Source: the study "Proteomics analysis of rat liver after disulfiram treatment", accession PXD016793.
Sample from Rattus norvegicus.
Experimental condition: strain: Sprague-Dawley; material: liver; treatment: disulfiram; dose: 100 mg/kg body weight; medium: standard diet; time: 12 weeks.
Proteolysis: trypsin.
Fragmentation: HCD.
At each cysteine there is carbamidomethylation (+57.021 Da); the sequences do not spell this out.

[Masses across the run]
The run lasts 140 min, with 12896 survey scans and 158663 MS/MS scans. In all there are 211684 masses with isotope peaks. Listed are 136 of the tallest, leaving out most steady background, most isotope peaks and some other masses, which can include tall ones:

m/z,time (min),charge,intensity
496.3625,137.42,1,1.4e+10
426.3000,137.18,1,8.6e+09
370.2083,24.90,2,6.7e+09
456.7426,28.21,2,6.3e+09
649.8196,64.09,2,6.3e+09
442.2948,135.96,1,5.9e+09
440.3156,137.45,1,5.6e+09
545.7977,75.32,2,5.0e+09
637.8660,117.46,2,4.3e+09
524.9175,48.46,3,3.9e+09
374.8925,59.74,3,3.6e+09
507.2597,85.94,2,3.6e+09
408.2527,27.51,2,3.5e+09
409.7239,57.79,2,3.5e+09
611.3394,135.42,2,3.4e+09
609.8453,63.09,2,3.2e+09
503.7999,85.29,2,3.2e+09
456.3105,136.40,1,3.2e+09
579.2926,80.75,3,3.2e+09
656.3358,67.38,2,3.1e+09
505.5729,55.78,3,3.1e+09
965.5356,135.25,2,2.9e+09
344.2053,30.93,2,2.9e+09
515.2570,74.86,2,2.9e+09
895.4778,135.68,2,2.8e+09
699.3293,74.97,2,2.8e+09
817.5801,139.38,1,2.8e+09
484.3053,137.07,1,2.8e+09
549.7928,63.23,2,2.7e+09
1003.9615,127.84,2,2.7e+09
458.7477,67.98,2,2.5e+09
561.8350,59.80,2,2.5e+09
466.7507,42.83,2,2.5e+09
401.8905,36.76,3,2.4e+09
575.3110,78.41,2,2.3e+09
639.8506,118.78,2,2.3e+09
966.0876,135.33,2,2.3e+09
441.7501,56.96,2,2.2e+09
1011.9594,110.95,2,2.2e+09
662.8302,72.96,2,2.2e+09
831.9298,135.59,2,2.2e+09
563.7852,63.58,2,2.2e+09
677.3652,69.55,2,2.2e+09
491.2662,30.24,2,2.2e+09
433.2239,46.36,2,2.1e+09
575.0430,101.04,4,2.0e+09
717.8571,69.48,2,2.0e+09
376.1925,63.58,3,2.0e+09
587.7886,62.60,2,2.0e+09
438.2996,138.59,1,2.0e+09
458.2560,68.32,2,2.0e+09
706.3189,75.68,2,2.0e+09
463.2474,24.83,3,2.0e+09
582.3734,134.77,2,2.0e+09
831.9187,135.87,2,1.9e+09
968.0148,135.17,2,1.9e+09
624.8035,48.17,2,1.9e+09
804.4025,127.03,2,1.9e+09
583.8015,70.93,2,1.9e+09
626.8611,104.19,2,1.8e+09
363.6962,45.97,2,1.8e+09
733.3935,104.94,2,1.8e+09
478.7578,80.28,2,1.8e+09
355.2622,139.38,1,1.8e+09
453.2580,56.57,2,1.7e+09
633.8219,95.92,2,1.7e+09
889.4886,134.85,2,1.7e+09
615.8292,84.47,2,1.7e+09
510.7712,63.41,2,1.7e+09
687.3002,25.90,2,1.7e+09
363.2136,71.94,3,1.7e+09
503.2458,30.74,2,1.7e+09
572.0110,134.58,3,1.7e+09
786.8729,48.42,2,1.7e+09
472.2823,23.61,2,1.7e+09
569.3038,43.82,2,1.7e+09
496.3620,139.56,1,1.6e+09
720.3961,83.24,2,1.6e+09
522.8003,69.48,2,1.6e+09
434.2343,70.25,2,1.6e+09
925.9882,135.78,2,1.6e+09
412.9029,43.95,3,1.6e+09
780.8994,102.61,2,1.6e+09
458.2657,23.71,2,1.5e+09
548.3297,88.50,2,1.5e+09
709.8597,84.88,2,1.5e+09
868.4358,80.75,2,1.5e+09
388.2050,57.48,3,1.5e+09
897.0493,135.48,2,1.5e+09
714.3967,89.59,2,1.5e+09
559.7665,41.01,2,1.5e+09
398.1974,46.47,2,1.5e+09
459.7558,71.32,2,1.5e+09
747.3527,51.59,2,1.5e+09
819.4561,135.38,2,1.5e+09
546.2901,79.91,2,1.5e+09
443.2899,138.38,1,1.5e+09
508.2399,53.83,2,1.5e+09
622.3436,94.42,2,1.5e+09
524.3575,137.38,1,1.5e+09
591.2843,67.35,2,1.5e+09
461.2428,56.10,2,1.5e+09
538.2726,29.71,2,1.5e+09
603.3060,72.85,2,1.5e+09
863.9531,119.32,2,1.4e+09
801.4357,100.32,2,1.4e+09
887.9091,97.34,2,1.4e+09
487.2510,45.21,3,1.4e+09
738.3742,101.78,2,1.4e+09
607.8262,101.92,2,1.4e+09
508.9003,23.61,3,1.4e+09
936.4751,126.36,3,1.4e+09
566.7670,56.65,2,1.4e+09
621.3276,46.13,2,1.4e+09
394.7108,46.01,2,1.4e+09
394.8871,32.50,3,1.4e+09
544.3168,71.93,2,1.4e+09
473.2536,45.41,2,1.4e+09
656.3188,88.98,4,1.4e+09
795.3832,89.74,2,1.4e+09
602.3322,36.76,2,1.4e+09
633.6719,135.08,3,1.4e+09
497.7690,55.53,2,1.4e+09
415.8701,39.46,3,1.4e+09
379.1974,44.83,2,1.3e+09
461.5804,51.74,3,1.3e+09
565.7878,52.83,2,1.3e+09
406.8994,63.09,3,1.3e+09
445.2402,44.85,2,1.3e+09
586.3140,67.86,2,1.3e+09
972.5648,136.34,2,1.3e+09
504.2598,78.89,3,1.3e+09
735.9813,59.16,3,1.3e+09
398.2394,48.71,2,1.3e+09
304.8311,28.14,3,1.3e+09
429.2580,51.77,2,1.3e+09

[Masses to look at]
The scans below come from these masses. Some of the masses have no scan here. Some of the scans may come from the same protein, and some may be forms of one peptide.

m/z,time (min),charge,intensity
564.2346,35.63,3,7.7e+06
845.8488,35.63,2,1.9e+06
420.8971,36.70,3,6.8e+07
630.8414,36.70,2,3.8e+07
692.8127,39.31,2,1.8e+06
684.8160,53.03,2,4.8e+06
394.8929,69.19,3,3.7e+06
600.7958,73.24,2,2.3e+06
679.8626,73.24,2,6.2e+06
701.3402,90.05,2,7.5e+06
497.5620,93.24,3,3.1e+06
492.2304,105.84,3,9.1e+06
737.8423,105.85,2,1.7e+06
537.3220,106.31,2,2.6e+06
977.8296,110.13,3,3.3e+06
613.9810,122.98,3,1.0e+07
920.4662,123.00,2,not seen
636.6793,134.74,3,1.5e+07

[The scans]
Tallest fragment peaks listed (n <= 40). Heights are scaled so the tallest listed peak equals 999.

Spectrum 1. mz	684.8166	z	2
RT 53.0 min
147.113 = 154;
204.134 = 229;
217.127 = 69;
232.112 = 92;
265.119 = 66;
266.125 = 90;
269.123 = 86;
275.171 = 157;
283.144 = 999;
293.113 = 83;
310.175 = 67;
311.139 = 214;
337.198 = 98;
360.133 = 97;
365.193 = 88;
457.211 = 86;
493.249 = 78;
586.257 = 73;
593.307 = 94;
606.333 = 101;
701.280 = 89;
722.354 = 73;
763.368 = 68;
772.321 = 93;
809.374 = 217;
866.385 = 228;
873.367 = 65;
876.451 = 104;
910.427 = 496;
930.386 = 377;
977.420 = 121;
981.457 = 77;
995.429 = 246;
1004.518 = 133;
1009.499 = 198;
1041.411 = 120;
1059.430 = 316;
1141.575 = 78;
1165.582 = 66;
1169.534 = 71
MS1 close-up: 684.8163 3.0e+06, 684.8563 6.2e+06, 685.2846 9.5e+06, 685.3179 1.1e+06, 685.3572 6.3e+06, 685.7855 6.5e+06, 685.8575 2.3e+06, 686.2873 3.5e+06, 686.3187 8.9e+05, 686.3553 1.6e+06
Proposed peptide: AGACVTSESTVMR 99%
Protein: Selenoprotein O (Selenoo, B2GVA1)
Peaks accounted for:
147.113 = 154 <none>;
204.134 = 229 <none>;
217.127 = 69 <none>;
232.112 = 92 <none>;
265.119 = 66 <none>;
266.125 = 90 <none>;
269.123 = 86 <none>;
275.171 = 157 <none>;
283.144 = 999 <none>;
293.113 = 83 <none>;
310.175 = 67 <none>;
311.139 = 214 <none>;
337.198 = 98 <none>;
360.133 = 97 <b4>;
365.193 = 88 <none>;
457.211 = 86 <none>;
493.249 = 78 <none>;
586.257 = 73 <none>;
593.307 = 94 <y5>;
606.333 = 101 <none>;
701.280 = 89 <none>;
722.354 = 73 <y6>;
763.368 = 68 <none>;
772.321 = 93 <none>;
809.374 = 217 <y7>;
866.385 = 228 <none>;
873.367 = 65 <none>;
876.451 = 104 <none>;
910.427 = 496 <y8>;
930.386 = 377 <none>;
977.420 = 121 <none>;
981.457 = 77 <none>;
995.429 = 246 <none>;
1004.518 = 133 <none>;
1009.499 = 198 <y9>;
1041.411 = 120 <none>;
1059.430 = 316 <none>;
1141.575 = 78 <none>;
1165.582 = 66 <none>;
1169.534 = 71 <y10>
Probable second peptide in the scan: GAVHQLCQSLAGK (2+, m/z 684.86): y1 = 147.113 | y2 = 204.134 | y3 = 275.171 | b4 = 365.193 | b5 = 493.249 | b6 = 606.333 | b9 = 981.457 | y9 = 1004.518 | y10 = 1141.575 | b11 = 1165.582

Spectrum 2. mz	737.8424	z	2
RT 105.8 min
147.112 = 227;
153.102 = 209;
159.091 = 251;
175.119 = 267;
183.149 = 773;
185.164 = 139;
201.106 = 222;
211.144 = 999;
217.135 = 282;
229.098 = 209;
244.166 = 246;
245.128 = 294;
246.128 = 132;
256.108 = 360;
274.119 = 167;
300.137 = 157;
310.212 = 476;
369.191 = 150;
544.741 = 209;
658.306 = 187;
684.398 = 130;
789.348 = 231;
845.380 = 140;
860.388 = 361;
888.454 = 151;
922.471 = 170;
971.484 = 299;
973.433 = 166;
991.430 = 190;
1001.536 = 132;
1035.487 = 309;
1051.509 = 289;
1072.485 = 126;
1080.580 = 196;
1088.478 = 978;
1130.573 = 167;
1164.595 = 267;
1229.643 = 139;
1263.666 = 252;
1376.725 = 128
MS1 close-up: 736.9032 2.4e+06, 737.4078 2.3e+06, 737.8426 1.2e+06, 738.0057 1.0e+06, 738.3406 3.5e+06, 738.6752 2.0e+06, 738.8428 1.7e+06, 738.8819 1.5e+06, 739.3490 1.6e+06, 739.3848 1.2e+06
Proposed peptide: WSLPMAMSVCHR 99%
Protein: Succinate dehydrogenase cytochrome b560 subunit, mitochondrial (Sdhc, F7FI92)
Peaks accounted for:
147.112 = 227 <none>;
153.102 = 209 <none>;
159.091 = 251 <imm(W)>;
175.119 = 267 <y1>;
183.149 = 773 <none>;
185.164 = 139 <none>;
201.106 = 222 <none>;
211.144 = 999 <none>;
217.135 = 282 <none>;
229.098 = 209 <none>;
244.166 = 246 <none>;
245.128 = 294 <none>;
246.128 = 132 <a2>;
256.108 = 360 <b2-H2O>;
274.119 = 167 <b2>;
300.137 = 157 <internal PMA>;
310.212 = 476 <none>;
369.191 = 150 <b3-H2O>;
544.741 = 209 <y9^2+>;
658.306 = 187 <y5>;
684.398 = 130 <none>;
789.348 = 231 <y6>;
845.380 = 140 <none>;
860.388 = 361 <y7>;
888.454 = 151 <none>;
922.471 = 170 <none>;
971.484 = 299 <none>;
973.433 = 166 <y8-H2O>;
991.430 = 190 <y8>;
1001.536 = 132 <none>;
1035.487 = 309 <none>;
1051.509 = 289 <none>;
1072.485 = 126 <none>;
1080.580 = 196 <none>;
1088.478 = 978 <y9>;
1130.573 = 167 <none>;
1164.595 = 267 <none>;
1229.643 = 139 <none>;
1263.666 = 252 <none>;
1376.725 = 128 <none>

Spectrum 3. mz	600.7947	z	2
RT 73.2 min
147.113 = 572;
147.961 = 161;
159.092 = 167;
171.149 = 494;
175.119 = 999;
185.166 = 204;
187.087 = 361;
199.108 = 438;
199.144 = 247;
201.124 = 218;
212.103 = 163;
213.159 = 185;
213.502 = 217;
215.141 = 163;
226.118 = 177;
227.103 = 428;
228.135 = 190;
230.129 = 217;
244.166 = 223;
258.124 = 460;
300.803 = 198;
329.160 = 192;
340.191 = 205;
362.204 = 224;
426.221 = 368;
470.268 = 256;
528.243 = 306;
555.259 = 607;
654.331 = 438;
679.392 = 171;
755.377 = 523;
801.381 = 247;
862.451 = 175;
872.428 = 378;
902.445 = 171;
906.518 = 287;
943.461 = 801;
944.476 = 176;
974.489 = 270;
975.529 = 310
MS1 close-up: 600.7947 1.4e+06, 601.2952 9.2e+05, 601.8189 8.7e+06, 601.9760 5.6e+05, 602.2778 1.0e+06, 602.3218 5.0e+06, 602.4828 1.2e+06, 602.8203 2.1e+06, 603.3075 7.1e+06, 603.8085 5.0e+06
Proposed peptide: AWAAAMEPTPR 99%
Protein: Selenoprotein O (Selenoo, B2GVA1)
Peaks accounted for:
147.113 = 572 <none>;
147.961 = 161 <none>;
159.092 = 167 <imm(W)>;
171.149 = 494 <none>;
175.119 = 999 <y1>;
185.166 = 204 <none>;
187.087 = 361 <none>;
199.108 = 438 <none>;
199.144 = 247 <none>;
201.124 = 218 <none>;
212.103 = 163 <none>;
213.159 = 185 <none>;
213.502 = 217 <none>;
215.141 = 163 <none>;
226.118 = 177 <none>;
227.103 = 428 <none>;
228.135 = 190 <none>;
230.129 = 217 <a2>;
244.166 = 223 <none>;
258.124 = 460 <b2>;
300.803 = 198 <none>;
329.160 = 192 <b3>;
340.191 = 205 <none>;
362.204 = 224 <none>;
426.221 = 368 <none>;
470.268 = 256 <y4>;
528.243 = 306 <none>;
555.259 = 607 <none>;
654.331 = 438 <none>;
679.392 = 171 <none>;
755.377 = 523 <none>;
801.381 = 247 <y7>;
862.451 = 175 <none>;
872.428 = 378 <y8>;
902.445 = 171 <none>;
906.518 = 287 <none>;
943.461 = 801 <y9>;
944.476 = 176 <none>;
974.489 = 270 <none>;
975.529 = 310 <none>

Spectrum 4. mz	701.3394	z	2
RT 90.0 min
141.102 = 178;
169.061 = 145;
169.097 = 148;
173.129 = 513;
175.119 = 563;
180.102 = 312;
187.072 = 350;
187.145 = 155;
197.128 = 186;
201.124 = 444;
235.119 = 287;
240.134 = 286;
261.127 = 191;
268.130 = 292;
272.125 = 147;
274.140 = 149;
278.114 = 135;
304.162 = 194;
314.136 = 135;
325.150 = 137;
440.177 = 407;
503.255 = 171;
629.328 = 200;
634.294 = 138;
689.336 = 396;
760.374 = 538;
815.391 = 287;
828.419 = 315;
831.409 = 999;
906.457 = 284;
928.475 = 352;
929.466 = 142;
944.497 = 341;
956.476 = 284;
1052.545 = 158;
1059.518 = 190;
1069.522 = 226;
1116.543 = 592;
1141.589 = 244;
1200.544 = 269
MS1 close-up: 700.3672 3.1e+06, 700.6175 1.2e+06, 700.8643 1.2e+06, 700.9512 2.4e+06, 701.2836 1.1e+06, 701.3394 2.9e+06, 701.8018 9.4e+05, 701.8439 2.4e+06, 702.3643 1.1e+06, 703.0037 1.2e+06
Proposed peptide: EGVGDIAAWQAER 99%
Protein: Selenoprotein O (Selenoo, B2GVA1)
Peaks accounted for:
141.102 = 178 <none>;
169.061 = 145 <b2-H2O>;
169.097 = 148 <none>;
173.129 = 513 <none>;
175.119 = 563 <y1>;
180.102 = 312 <none>;
187.072 = 350 <b2>;
187.145 = 155 <none>;
197.128 = 186 <none>;
201.124 = 444 <none>;
235.119 = 287 <none>;
240.134 = 286 <none>;
261.127 = 191 <none>;
268.130 = 292 <b3-H2O>;
272.125 = 147 <internal VGD>;
274.140 = 149 <none>;
278.114 = 135 <none>;
304.162 = 194 <y2>;
314.136 = 135 <none>;
325.150 = 137 <b4-H2O>;
440.177 = 407 <b5-H2O>;
503.255 = 171 <y4>;
629.328 = 200 <none>;
634.294 = 138 <none>;
689.336 = 396 <y5>;
760.374 = 538 <y6>;
815.391 = 287 <none>;
828.419 = 315 <none>;
831.409 = 999 <y7>;
906.457 = 284 <none>;
928.475 = 352 <none>;
929.466 = 142 <none>;
944.497 = 341 <y8>;
956.476 = 284 <none>;
1052.545 = 158 <none>;
1059.518 = 190 <y9>;
1069.522 = 226 <none>;
1116.543 = 592 <y10>;
1141.589 = 244 <none>;
1200.544 = 269 <none>
Probable second peptide in the scan: IM(ox)NVIGEPIDER (2+, m/z 701.36): b2 = 261.127 | y5 = 629.328 | y7 = 815.391 | y8 = 928.475 | y10 = 1141.589

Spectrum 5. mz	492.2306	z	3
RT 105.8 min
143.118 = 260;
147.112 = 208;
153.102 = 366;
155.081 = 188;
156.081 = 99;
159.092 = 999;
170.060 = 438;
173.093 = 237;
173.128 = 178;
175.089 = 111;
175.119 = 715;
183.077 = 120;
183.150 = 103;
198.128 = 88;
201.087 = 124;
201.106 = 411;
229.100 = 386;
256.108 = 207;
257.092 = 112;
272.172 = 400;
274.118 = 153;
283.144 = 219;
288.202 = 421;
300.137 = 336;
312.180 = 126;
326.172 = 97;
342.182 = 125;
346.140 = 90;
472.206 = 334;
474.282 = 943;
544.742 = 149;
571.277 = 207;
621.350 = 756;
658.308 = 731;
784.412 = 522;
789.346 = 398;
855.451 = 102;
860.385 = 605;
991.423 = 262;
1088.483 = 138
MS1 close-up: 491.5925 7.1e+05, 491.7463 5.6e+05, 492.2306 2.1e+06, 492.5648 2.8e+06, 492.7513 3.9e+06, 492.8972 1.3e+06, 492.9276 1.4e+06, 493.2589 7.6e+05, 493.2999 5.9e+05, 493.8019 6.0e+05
The same neutral mass as scan 2, at another charge and at about the same time. Recurring here: that scan's b2, y1, y5, y6, y7, y8, y9 and y9^2+.
Proposed peptide: WSLPMAMSVCHR 99%
Protein: Succinate dehydrogenase cytochrome b560 subunit, mitochondrial (Sdhc, F7FI92)
Peaks accounted for:
143.118 = 260 <none>;
147.112 = 208 <none>;
153.102 = 366 <none>;
155.081 = 188 <none>;
156.081 = 99 <none>;
159.092 = 999 <imm(W)>;
170.060 = 438 <none>;
173.093 = 237 <none>;
173.128 = 178 <none>;
175.089 = 111 <none>;
175.119 = 715 <y1>;
183.077 = 120 <none>;
183.150 = 103 <none>;
198.128 = 88 <none>;
201.087 = 124 <none>;
201.106 = 411 <internal PM-CO>;
229.100 = 386 <internal PM>;
256.108 = 207 <b2-H2O>;
257.092 = 112 <none>;
272.172 = 400 <none>;
274.118 = 153 <b2>;
283.144 = 219 <none>;
288.202 = 421 <none>;
300.137 = 336 <internal PMA>;
312.180 = 126 <y2>;
326.172 = 97 <none>;
342.182 = 125 <internal LPM>;
346.140 = 90 <none>;
472.206 = 334 <y3>;
474.282 = 943 <none>;
544.742 = 149 <y9^2+>;
571.277 = 207 <y4>;
621.350 = 756 <none>;
658.308 = 731 <y5>;
784.412 = 522 <none>;
789.346 = 398 <y6>;
855.451 = 102 <none>;
860.385 = 605 <y7>;
991.423 = 262 <y8>;
1088.483 = 138 <y9>
Probable second peptide in the scan: EAYFWLR (2+, m/z 492.75): b2 = 201.087 | y2 = 288.202 | y3 = 474.282 | y4 = 621.350 | y5 = 784.412 | y6 = 855.451

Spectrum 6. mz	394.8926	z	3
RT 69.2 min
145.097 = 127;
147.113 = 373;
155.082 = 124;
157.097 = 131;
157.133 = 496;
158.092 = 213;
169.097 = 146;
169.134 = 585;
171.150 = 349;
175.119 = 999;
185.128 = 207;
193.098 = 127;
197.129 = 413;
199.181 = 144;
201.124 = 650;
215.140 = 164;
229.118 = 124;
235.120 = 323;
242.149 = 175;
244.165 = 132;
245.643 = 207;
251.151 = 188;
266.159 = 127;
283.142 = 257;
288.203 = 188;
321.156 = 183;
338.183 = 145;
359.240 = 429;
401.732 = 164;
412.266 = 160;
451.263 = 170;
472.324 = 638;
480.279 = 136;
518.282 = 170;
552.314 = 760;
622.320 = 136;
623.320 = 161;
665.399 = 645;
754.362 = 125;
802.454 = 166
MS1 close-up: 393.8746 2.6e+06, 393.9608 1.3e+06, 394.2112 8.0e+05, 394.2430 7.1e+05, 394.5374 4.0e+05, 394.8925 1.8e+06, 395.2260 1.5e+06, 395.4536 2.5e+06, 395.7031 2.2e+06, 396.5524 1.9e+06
Proposed peptide: PVSPHLTIYR 99%
Protein: Succinate dehydrogenase cytochrome b560 subunit, mitochondrial (Sdhc, F7FI92)
Peaks accounted for:
145.097 = 127 <none>;
147.113 = 373 <none>;
155.082 = 124 <none>;
157.097 = 131 <none>;
157.133 = 496 <none>;
158.092 = 213 <y1-NH3>;
169.097 = 146 <none>;
169.134 = 585 <a2>;
171.150 = 349 <none>;
175.119 = 999 <y1>;
185.128 = 207 <none>;
193.098 = 127 <none>;
197.129 = 413 <b2>;
199.181 = 144 <none>;
201.124 = 650 <none>;
215.140 = 164 <internal LT>;
229.118 = 124 <none>;
235.120 = 323 <internal PH>;
242.149 = 175 <none>;
244.165 = 132 <none>;
245.643 = 207 <none>;
251.151 = 188 <internal HL>;
266.159 = 127 <none>;
283.142 = 257 <none>;
288.203 = 188 <none>;
321.156 = 183 <y2-NH3>;
338.183 = 145 <y2>;
359.240 = 429 <none>;
401.732 = 164 <y6^2+>;
412.266 = 160 <none>;
451.263 = 170 <y3>;
472.324 = 638 <none>;
480.279 = 136 <none>;
518.282 = 170 <none>;
552.314 = 760 <y4>;
622.320 = 136 <none>;
623.320 = 161 <none>;
665.399 = 645 <y5>;
754.362 = 125 <none>;
802.454 = 166 <y6>

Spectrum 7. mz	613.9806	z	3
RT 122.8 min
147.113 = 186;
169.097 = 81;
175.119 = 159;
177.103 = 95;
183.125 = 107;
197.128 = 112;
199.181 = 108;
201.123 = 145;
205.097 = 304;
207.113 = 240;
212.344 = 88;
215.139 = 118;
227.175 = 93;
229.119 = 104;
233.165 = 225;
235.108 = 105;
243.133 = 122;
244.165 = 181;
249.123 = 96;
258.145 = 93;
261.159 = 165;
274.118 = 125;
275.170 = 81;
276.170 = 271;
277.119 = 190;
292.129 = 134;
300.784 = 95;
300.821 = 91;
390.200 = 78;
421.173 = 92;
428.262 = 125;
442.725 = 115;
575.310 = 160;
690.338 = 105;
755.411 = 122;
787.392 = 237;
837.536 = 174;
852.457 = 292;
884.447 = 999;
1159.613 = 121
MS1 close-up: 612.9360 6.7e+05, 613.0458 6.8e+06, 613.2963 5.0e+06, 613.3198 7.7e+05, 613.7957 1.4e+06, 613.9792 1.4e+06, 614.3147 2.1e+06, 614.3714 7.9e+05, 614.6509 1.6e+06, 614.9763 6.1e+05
Proposed peptide: FGSFEIFKPPDELTGR 99%
Protein: Selenoprotein O (Selenoo, B2GVA1)
Peaks accounted for:
147.113 = 186 <none>;
169.097 = 81 <none>;
175.119 = 159 <y1>;
177.103 = 95 <a2>;
183.125 = 107 <none>;
197.128 = 112 <internal LT-H2O>;
199.181 = 108 <none>;
201.123 = 145 <none>;
205.097 = 304 <b2>;
207.113 = 240 <internal SF-CO>;
212.344 = 88 <none>;
215.139 = 118 <internal LT>;
227.175 = 93 <none>;
229.119 = 104 <none>;
233.165 = 225 <internal IF-CO>;
235.108 = 105 <internal SF>;
243.133 = 122 <internal EI>;
244.165 = 181 <none>;
249.123 = 96 <internal FE-CO>;
258.145 = 93 <none>;
261.159 = 165 <internal IF>;
274.118 = 125 <b3-H2O>;
275.170 = 81 <none>;
276.170 = 271 <internal FK>;
277.119 = 190 <internal FE>;
292.129 = 134 <b3>;
300.784 = 95 <none>;
300.821 = 91 <none>;
390.200 = 78 <internal FEI>;
421.173 = 92 <internal GSFE>;
428.262 = 125 <y4-H2O>;
442.725 = 115 <y8^2+>;
575.310 = 160 <y5>;
690.338 = 105 <y6>;
755.411 = 122 <none>;
787.392 = 237 <y7>;
837.536 = 174 <none>;
852.457 = 292 <none>;
884.447 = 999 <y8>;
1159.613 = 121 <y10>

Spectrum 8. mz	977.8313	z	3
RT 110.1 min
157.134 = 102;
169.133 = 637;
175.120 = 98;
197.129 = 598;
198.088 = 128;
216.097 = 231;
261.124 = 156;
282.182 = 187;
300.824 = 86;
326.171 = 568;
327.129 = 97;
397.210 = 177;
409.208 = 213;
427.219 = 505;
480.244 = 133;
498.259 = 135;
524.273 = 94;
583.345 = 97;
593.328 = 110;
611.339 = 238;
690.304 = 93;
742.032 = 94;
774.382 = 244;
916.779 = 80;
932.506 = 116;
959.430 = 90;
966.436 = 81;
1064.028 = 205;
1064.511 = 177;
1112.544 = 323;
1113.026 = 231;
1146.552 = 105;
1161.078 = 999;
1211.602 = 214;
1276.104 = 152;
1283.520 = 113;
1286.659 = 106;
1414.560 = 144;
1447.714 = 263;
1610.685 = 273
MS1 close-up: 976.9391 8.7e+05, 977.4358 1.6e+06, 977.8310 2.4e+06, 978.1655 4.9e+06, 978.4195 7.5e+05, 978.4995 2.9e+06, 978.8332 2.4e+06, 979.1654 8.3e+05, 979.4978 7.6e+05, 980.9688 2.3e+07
Proposed peptide: ALPVETPPPGPEDSLSTPRPVPGACFSR 90%
Protein: Selenoprotein O (Selenoo, B2GVA1)
Peaks accounted for:
157.134 = 102 <a2>;
169.133 = 637 <none>;
175.120 = 98 <y1>;
197.129 = 598 <none>;
198.088 = 128 <none>;
216.097 = 231 <none>;
261.124 = 156 <none>;
282.182 = 187 <b3>;
300.824 = 86 <none>;
326.171 = 568 <internal PVE>;
327.129 = 97 <none>;
397.210 = 177 <none>;
409.208 = 213 <none>;
427.219 = 505 <internal PVET>;
480.244 = 133 <none>;
498.259 = 135 <none>;
524.273 = 94 <internal PVETP>;
583.345 = 97 <a6>;
593.328 = 110 <b6-H2O>;
611.339 = 238 <b6>;
690.304 = 93 <none>;
742.032 = 94 <none>;
774.382 = 244 <none>;
916.779 = 80 <none>;
932.506 = 116 <none>;
959.430 = 90 <none>;
966.436 = 81 <none>;
1064.028 = 205 <y20^2+>;
1064.511 = 177 <none>;
1112.544 = 323 <y21^2+>;
1113.026 = 231 <none>;
1146.552 = 105 <none>;
1161.078 = 999 <y22^2+>;
1211.602 = 214 <y23^2+>;
1276.104 = 152 <y24^2+>;
1283.520 = 113 <none>;
1286.659 = 106 <none>;
1414.560 = 144 <none>;
1447.714 = 263 <none>;
1610.685 = 273 <none>

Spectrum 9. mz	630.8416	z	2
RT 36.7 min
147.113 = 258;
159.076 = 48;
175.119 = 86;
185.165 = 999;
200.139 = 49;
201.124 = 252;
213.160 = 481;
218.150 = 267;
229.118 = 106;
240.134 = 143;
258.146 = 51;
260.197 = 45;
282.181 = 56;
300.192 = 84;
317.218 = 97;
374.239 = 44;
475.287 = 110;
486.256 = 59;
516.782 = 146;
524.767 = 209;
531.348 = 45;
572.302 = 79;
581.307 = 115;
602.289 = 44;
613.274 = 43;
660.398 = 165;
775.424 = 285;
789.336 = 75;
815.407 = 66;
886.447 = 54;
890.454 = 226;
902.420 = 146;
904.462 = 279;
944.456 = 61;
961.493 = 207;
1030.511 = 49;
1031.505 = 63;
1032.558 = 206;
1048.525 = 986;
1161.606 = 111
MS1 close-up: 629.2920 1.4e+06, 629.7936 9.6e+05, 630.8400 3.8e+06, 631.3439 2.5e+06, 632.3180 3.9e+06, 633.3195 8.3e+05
Proposed peptide: VEKEDETLVAK 90%
Protein: Selenoprotein O (Selenoo, B2GVA1)
Peaks accounted for:
147.113 = 258 <y1>;
159.076 = 48 <none>;
175.119 = 86 <none>;
185.165 = 999 <none>;
200.139 = 49 <y2-H2O>;
201.124 = 252 <a2>;
213.160 = 481 <none>;
218.150 = 267 <y2>;
229.118 = 106 <b2>;
240.134 = 143 <none>;
258.146 = 51 <none>;
260.197 = 45 <none>;
282.181 = 56 <none>;
300.192 = 84 <y3-NH3>;
317.218 = 97 <y3>;
374.239 = 44 <none>;
475.287 = 110 <none>;
486.256 = 59 <b4>;
516.782 = 146 <y9^2+>;
524.767 = 209 <none>;
531.348 = 45 <y5>;
572.302 = 79 <y10-H2O^2+>;
581.307 = 115 <y10^2+>;
602.289 = 44 <none>;
613.274 = 43 <none>;
660.398 = 165 <y6>;
775.424 = 285 <y7>;
789.336 = 75 <none>;
815.407 = 66 <none>;
886.447 = 54 <y8-H2O>;
890.454 = 226 <none>;
902.420 = 146 <none>;
904.462 = 279 <y8>;
944.456 = 61 <b8>;
961.493 = 207 <none>;
1030.511 = 49 <none>;
1031.505 = 63 <none>;
1032.558 = 206 <y9>;
1048.525 = 986 <none>;
1161.606 = 111 <y10>

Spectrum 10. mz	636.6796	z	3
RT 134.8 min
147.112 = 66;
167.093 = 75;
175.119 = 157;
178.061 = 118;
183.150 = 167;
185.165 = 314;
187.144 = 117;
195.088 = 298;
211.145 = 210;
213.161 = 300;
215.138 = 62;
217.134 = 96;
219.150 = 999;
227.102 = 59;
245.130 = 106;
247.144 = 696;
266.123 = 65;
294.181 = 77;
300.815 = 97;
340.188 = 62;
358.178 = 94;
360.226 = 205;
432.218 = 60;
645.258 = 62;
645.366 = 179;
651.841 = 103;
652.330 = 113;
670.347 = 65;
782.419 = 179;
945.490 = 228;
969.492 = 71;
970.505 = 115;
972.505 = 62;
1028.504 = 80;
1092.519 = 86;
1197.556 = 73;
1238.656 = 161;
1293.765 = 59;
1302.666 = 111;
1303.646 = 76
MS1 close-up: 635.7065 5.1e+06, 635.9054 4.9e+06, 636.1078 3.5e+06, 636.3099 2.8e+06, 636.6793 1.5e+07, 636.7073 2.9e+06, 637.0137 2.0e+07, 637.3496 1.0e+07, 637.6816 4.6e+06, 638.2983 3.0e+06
Proposed peptide: FVLVFPLM(ox)YHSLNGVR 99%
Protein: Succinate dehydrogenase cytochrome b560 subunit, mitochondrial (Sdhc, F7FI92)
Peaks accounted for:
147.112 = 66 <none>;
167.093 = 75 <none>;
175.119 = 157 <y1>;
178.061 = 118 <none>;
183.150 = 167 <internal PL-CO>;
185.165 = 314 <internal VL-CO>;
187.144 = 117 <none>;
195.088 = 298 <none>;
211.145 = 210 <internal PL>;
213.161 = 300 <internal VL>;
215.138 = 62 <none>;
217.134 = 96 <internal FP-CO>;
219.150 = 999 <a2>;
227.102 = 59 <none>;
245.130 = 106 <internal FP>;
247.144 = 696 <b2>;
266.123 = 65 <none>;
294.181 = 77 <none>;
300.815 = 97 <none>;
340.188 = 62 <none>;
358.178 = 94 <internal PLM(ox)>;
360.226 = 205 <b3>;
432.218 = 60 <none>;
645.258 = 62 <none>;
645.366 = 179 <y6>;
651.841 = 103 <y11^2+>;
652.330 = 113 <none>;
670.347 = 65 <none>;
782.419 = 179 <y7>;
945.490 = 228 <y8>;
969.492 = 71 <none>;
970.505 = 115 <none>;
972.505 = 62 <none>;
1028.504 = 80 <none>;
1092.519 = 86 <y9>;
1197.556 = 73 <none>;
1238.656 = 161 <y11-CH4SO>;
1293.765 = 59 <none>;
1302.666 = 111 <y11>;
1303.646 = 76 <none>

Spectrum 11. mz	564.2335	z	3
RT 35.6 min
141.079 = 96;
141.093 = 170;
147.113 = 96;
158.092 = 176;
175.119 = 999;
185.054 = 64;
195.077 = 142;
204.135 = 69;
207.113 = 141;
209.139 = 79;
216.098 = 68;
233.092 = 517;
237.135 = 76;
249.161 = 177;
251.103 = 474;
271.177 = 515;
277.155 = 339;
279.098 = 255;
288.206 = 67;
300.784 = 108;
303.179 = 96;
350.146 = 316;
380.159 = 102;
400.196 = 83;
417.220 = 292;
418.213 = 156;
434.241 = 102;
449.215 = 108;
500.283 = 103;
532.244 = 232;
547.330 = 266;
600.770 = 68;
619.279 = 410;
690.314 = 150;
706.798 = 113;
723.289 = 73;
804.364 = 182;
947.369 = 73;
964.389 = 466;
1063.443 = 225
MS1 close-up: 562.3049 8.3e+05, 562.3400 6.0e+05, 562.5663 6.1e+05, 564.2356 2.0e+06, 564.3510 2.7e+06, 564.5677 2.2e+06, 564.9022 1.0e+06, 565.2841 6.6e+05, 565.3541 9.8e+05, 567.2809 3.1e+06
Proposed peptide: YDPDHVCNASDNAGR 99%
Protein: Selenoprotein O (Selenoo, B2GVA1)
Peaks accounted for:
141.079 = 96 <none>;
141.093 = 170 <none>;
147.113 = 96 <none>;
158.092 = 176 <y1-NH3>;
175.119 = 999 <y1>;
185.054 = 64 <none>;
195.077 = 142 <none>;
204.135 = 69 <none>;
207.113 = 141 <none>;
209.139 = 79 <internal HV-CO>;
216.098 = 68 <none>;
233.092 = 517 <none>;
237.135 = 76 <internal HV>;
249.161 = 177 <none>;
251.103 = 474 <a2>;
271.177 = 515 <none>;
277.155 = 339 <none>;
279.098 = 255 <b2>;
288.206 = 67 <none>;
300.784 = 108 <none>;
303.179 = 96 <y3>;
350.146 = 316 <internal PDH>;
380.159 = 102 <none>;
400.196 = 83 <y4-NH3>;
417.220 = 292 <y4>;
418.213 = 156 <none>;
434.241 = 102 <none>;
449.215 = 108 <internal PDHV>;
500.283 = 103 <none>;
532.244 = 232 <y5>;
547.330 = 266 <none>;
600.770 = 68 <y11^2+>;
619.279 = 410 <y6>;
690.314 = 150 <y7>;
706.798 = 113 <y13^2+>;
723.289 = 73 <internal PDHVCN>;
804.364 = 182 <y8>;
947.369 = 73 <y9-NH3>;
964.389 = 466 <y9>;
1063.443 = 225 <y10>

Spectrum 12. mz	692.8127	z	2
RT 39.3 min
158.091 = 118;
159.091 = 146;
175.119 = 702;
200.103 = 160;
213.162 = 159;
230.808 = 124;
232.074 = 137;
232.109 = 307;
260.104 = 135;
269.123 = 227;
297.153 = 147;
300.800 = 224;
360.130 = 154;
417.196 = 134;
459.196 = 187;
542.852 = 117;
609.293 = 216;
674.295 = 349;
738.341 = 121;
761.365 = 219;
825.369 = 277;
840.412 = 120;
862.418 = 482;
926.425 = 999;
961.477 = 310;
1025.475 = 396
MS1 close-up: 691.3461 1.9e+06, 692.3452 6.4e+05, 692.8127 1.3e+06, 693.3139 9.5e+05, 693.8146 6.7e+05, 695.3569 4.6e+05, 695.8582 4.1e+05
Against scan 1, this peptide measures about 15.99 Da heavier. Recurring here: that scan's b4. Shifted by that mass: scan 1's y5 to 609.293, y6 to 738.341, y7 to 825.369, y8 to 926.425, y9 to 1025.475.
Proposed peptide: AGACVTSESTVM(ox)R 99%
Protein: Selenoprotein O (Selenoo, B2GVA1)
Peaks accounted for:
158.091 = 118 <y1-NH3>;
159.091 = 146 <none>;
175.119 = 702 <y1>;
200.103 = 160 <b3>;
213.162 = 159 <none>;
230.808 = 124 <none>;
232.074 = 137 <internal AC>;
232.109 = 307 <internal CV-CO>;
260.104 = 135 <internal CV>;
269.123 = 227 <none>;
297.153 = 147 <none>;
300.800 = 224 <none>;
360.130 = 154 <b4>;
417.196 = 134 <internal VTSE>;
459.196 = 187 <b5>;
542.852 = 117 <none>;
609.293 = 216 <y5>;
674.295 = 349 <none>;
738.341 = 121 <y6>;
761.365 = 219 <none>;
825.369 = 277 <y7>;
840.412 = 120 <none>;
862.418 = 482 <y8-CH4SO>;
926.425 = 999 <y8>;
961.477 = 310 <none>;
1025.475 = 396 <y9>

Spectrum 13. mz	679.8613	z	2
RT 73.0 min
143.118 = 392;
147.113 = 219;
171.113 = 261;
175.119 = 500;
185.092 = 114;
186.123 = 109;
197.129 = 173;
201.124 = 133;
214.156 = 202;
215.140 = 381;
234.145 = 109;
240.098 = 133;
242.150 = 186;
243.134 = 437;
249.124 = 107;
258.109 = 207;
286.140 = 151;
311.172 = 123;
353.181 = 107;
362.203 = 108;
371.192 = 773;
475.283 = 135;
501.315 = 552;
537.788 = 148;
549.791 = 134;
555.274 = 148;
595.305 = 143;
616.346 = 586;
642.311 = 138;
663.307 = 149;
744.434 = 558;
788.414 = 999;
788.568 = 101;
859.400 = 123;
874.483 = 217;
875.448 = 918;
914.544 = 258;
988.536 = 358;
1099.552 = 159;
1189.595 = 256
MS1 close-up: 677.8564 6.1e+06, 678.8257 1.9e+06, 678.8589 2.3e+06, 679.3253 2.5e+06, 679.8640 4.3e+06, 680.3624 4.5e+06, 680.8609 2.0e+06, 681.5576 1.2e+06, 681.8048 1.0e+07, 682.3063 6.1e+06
Proposed peptide: LEQLSPSELQSK 99%
Protein: Selenoprotein O (Selenoo, B2GVA1)
Peaks accounted for:
143.118 = 392 <none>;
147.113 = 219 <y1>;
171.113 = 261 <none>;
175.119 = 500 <none>;
185.092 = 114 <internal SP>;
186.123 = 109 <none>;
197.129 = 173 <none>;
201.124 = 133 <internal LS>;
214.156 = 202 <internal QL-CO>;
215.140 = 381 <a2>;
234.145 = 109 <y2>;
240.098 = 133 <internal EQ-H2O>;
242.150 = 186 <internal QL>;
243.134 = 437 <b2>;
249.124 = 107 <none>;
258.109 = 207 <internal EQ>;
286.140 = 151 <none>;
311.172 = 123 <none>;
353.181 = 107 <b3-H2O>;
362.203 = 108 <y3>;
371.192 = 773 <b3>;
475.283 = 135 <y4>;
501.315 = 552 <none>;
537.788 = 148 <none>;
549.791 = 134 <y10-H2O^2+>;
555.274 = 148 <internal PSELQ>;
595.305 = 143 <none>;
616.346 = 586 <none>;
642.311 = 138 <internal PSELQS>;
663.307 = 149 <none>;
744.434 = 558 <none>;
788.414 = 999 <y7>;
788.568 = 101 <none>;
859.400 = 123 <none>;
874.483 = 217 <none>;
875.448 = 918 <y8>;
914.544 = 258 <none>;
988.536 = 358 <y9>;
1099.552 = 159 <none>;
1189.595 = 256 <none>

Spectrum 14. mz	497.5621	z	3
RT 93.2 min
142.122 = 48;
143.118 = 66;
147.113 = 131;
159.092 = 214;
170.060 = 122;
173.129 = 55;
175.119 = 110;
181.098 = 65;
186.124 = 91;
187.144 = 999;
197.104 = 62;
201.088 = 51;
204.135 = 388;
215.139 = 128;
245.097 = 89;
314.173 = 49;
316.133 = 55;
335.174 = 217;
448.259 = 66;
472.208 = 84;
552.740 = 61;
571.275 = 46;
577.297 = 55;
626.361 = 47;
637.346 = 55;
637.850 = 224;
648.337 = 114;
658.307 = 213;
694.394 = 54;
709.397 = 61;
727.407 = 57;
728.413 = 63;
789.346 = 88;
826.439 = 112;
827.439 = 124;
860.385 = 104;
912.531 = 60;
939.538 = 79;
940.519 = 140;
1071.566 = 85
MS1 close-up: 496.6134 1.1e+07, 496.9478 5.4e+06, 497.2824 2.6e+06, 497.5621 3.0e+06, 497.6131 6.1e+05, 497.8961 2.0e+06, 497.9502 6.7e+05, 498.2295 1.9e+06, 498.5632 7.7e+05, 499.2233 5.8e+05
Against scan 2, the neutral mass is about 15.99 Da heavier. Recurring here: that scan's y1, y5, y6 and y7. Moved by the same mass, divided by the ion's charge: that scan's y9^2+ to 552.740.
Proposed peptide: WSLPM(ox)AMSVCHR 99%
Protein: Succinate dehydrogenase cytochrome b560 subunit, mitochondrial (Sdhc, F7FI92)
Peaks accounted for:
142.122 = 48 <none>;
143.118 = 66 <none>;
147.113 = 131 <none>;
159.092 = 214 <imm(W)>;
170.060 = 122 <none>;
173.129 = 55 <none>;
175.119 = 110 <y1>;
181.098 = 65 <none>;
186.124 = 91 <none>;
187.144 = 999 <none>;
197.104 = 62 <none>;
201.088 = 51 <none>;
204.135 = 388 <none>;
215.139 = 128 <none>;
245.097 = 89 <none>;
314.173 = 49 <none>;
316.133 = 55 <none>;
335.174 = 217 <none>;
448.259 = 66 <none>;
472.208 = 84 <y3>;
552.740 = 61 <y9^2+>;
571.275 = 46 <y4>;
577.297 = 55 <none>;
626.361 = 47 <none>;
637.346 = 55 <none>;
637.850 = 224 <none>;
648.337 = 114 <none>;
658.307 = 213 <y5>;
694.394 = 54 <none>;
709.397 = 61 <none>;
727.407 = 57 <none>;
728.413 = 63 <none>;
789.346 = 88 <y6>;
826.439 = 112 <none>;
827.439 = 124 <none>;
860.385 = 104 <y7>;
912.531 = 60 <none>;
939.538 = 79 <none>;
940.519 = 140 <none>;
1071.566 = 85 <none>
Probable second peptide in the scan: TLGRPTTLAEIMGK (3+, m/z 496.61): y1 = 147.113 | y2 = 204.135 | b2 = 215.139 | y3 = 335.174 | y4 = 448.259 | y5 = 577.297 | b6 = 626.361 | y6 = 648.337 | b7 = 727.407

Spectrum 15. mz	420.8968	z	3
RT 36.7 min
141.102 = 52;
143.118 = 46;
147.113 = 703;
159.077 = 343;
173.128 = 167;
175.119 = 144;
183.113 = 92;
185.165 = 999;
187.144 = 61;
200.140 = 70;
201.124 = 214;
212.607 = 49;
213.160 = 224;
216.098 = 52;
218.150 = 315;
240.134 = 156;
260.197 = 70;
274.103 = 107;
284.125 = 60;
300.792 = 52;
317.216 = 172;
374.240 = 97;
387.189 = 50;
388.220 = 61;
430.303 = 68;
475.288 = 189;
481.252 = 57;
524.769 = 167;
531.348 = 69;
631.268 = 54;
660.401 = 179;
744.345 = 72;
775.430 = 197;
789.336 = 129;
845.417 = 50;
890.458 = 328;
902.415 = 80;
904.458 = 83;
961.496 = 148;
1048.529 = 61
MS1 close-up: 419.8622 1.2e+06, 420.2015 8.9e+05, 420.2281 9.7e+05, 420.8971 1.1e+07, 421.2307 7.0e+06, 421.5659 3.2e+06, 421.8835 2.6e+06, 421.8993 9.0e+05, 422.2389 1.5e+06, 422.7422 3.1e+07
Same neutral mass as scan 9, at another charge and at about the same time. Recurring here: scan 9's y1, y2, y3, y5, y6, y7 and y8.
Proposed peptide: VEKEDETLVAK 90%
Protein: Selenoprotein O (Selenoo, B2GVA1)
Peaks accounted for:
141.102 = 52 <none>;
143.118 = 46 <none>;
147.113 = 703 <y1>;
159.077 = 343 <none>;
173.128 = 167 <none>;
175.119 = 144 <none>;
183.113 = 92 <none>;
185.165 = 999 <none>;
187.144 = 61 <none>;
200.140 = 70 <y2-H2O>;
201.124 = 214 <a2>;
212.607 = 49 <none>;
213.160 = 224 <none>;
216.098 = 52 <none>;
218.150 = 315 <y2>;
240.134 = 156 <none>;
260.197 = 70 <none>;
274.103 = 107 <none>;
284.125 = 60 <none>;
300.792 = 52 <none>;
317.216 = 172 <y3>;
374.240 = 97 <none>;
387.189 = 50 <internal EKE>;
388.220 = 61 <y7^2+>;
430.303 = 68 <y4>;
475.288 = 189 <none>;
481.252 = 57 <none>;
524.769 = 167 <none>;
531.348 = 69 <y5>;
631.268 = 54 <none>;
660.401 = 179 <y6>;
744.345 = 72 <none>;
775.430 = 197 <y7>;
789.336 = 129 <none>;
845.417 = 50 <none>;
890.458 = 328 <none>;
902.415 = 80 <none>;
904.458 = 83 <y8>;
961.496 = 148 <none>;
1048.529 = 61 <none>

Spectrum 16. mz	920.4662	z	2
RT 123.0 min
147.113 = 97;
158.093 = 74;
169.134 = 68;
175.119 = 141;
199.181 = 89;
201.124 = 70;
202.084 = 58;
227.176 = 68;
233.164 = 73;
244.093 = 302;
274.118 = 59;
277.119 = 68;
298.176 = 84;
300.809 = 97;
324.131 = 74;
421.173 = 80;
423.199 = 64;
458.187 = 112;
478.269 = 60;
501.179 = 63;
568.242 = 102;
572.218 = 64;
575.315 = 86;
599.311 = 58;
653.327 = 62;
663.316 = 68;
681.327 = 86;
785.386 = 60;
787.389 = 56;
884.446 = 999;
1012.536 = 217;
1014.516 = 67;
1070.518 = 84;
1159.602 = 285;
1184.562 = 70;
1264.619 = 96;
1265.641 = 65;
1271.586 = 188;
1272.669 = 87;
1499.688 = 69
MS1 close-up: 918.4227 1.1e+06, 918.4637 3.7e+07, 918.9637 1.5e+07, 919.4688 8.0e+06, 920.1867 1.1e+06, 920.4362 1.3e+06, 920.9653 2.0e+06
Same neutral mass as scan 7, at another charge and at about the same time. The peaks in common include that scan's y1, y5, y7, y8 and y10.
Proposed peptide: FGSFEIFKPPDELTGR 90%
Protein: Selenoprotein O (Selenoo, B2GVA1)
Peaks accounted for:
147.113 = 97 <none>;
158.093 = 74 <y1-NH3>;
169.134 = 68 <none>;
175.119 = 141 <y1>;
199.181 = 89 <none>;
201.124 = 70 <none>;
202.084 = 58 <none>;
227.176 = 68 <none>;
233.164 = 73 <none>;
244.093 = 302 <none>;
274.118 = 59 <b3-H2O>;
277.119 = 68 <internal FE>;
298.176 = 84 <none>;
300.809 = 97 <none>;
324.131 = 74 <none>;
421.173 = 80 <internal GSFE>;
423.199 = 64 <none>;
458.187 = 112 <none>;
478.269 = 60 <none>;
501.179 = 63 <none>;
568.242 = 102 <b5>;
572.218 = 64 <none>;
575.315 = 86 <y5>;
599.311 = 58 <none>;
653.327 = 62 <a6>;
663.316 = 68 <b6-H2O>;
681.327 = 86 <b6>;
785.386 = 60 <none>;
787.389 = 56 <y7>;
884.446 = 999 <y8>;
1012.536 = 217 <y9>;
1014.516 = 67 <none>;
1070.518 = 84 <none>;
1159.602 = 285 <y10>;
1184.562 = 70 <none>;
1264.619 = 96 <none>;
1265.641 = 65 <b11>;
1271.586 = 188 <none>;
1272.669 = 87 <none>;
1499.688 = 69 <none>

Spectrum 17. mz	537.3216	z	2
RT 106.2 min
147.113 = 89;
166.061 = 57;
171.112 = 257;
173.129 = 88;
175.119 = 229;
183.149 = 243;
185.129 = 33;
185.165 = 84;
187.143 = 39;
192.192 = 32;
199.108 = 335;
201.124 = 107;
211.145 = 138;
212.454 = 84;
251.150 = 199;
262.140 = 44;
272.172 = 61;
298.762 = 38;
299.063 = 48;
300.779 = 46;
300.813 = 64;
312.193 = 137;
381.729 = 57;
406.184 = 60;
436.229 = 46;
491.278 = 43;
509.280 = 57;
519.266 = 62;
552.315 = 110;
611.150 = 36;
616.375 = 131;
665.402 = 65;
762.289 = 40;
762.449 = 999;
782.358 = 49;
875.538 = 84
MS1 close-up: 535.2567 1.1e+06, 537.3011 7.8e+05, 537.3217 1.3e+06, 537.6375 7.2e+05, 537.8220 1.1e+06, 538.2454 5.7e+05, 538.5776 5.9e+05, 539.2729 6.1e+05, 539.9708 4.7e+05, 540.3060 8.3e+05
Proposed peptide: TPIPILTYR 99%
Protein: D-glutamate cyclase, mitochondrial (Dglucy, D4A9W3)
Peaks accounted for:
147.113 = 89 <none>;
166.061 = 57 <none>;
171.112 = 257 <a2>;
173.129 = 88 <none>;
175.119 = 229 <y1>;
183.149 = 243 <internal PI-CO>;
185.129 = 33 <none>;
185.165 = 84 <none>;
187.143 = 39 <none>;
192.192 = 32 <none>;
199.108 = 335 <b2>;
201.124 = 107 <none>;
211.145 = 138 <internal PI>;
212.454 = 84 <none>;
251.150 = 199 <none>;
262.140 = 44 <none>;
272.172 = 61 <none>;
298.762 = 38 <none>;
299.063 = 48 <none>;
300.779 = 46 <none>;
300.813 = 64 <none>;
312.193 = 137 <b3>;
381.729 = 57 <y6^2+>;
406.184 = 60 <none>;
436.229 = 46 <none>;
491.278 = 43 <none>;
509.280 = 57 <none>;
519.266 = 62 <none>;
552.315 = 110 <y4>;
611.150 = 36 <none>;
616.375 = 131 <none>;
665.402 = 65 <y5>;
762.289 = 40 <none>;
762.449 = 999 <y6>;
782.358 = 49 <none>;
875.538 = 84 <y7>

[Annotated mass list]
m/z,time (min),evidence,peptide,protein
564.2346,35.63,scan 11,YDPDHVCNASDNAGR,Selenoo
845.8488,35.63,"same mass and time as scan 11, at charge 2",YDPDHVCNASDNAGR,Selenoo
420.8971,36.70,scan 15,VEKEDETLVAK,Selenoo
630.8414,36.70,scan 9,VEKEDETLVAK,Selenoo
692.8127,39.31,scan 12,AGACVTSESTVM(ox)R,Selenoo
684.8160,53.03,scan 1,AGACVTSESTVMR,Selenoo
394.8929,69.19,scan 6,PVSPHLTIYR,Sdhc
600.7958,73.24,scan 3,AWAAAMEPTPR,Selenoo
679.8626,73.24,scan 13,LEQLSPSELQSK,Selenoo
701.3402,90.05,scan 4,EGVGDIAAWQAER,Selenoo
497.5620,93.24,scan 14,WSLPM(ox)AMSVCHR,Sdhc
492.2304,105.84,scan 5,WSLPMAMSVCHR,Sdhc
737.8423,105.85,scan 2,WSLPMAMSVCHR,Sdhc
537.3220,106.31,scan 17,TPIPILTYR,Dglucy
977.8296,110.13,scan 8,ALPVETPPPGPEDSLSTPRPVPGACFSR,Selenoo
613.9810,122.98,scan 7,FGSFEIFKPPDELTGR,Selenoo
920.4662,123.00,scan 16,FGSFEIFKPPDELTGR,Selenoo
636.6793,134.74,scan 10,FVLVFPLM(ox)YHSLNGVR,Sdhc

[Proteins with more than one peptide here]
- Scans 1, 3, 4, 7, 8, 9, 11, 12, 13, 15 and 16: 8 peptides of Selenoprotein O (Selenoo, B2GVA1). These scans cover residues 34-44, 58-85, 217-229, 255-270, 361-375, 434-444, 539-550 and 571-583 of its 666 residues.
- Scans 2, 5, 6, 10 and 14: 3 peptides of Succinate dehydrogenase cytochrome b560 subunit, mitochondrial (Sdhc, F7FI92). These scans cover residues 51-72 and 118-133 of its 169 residues.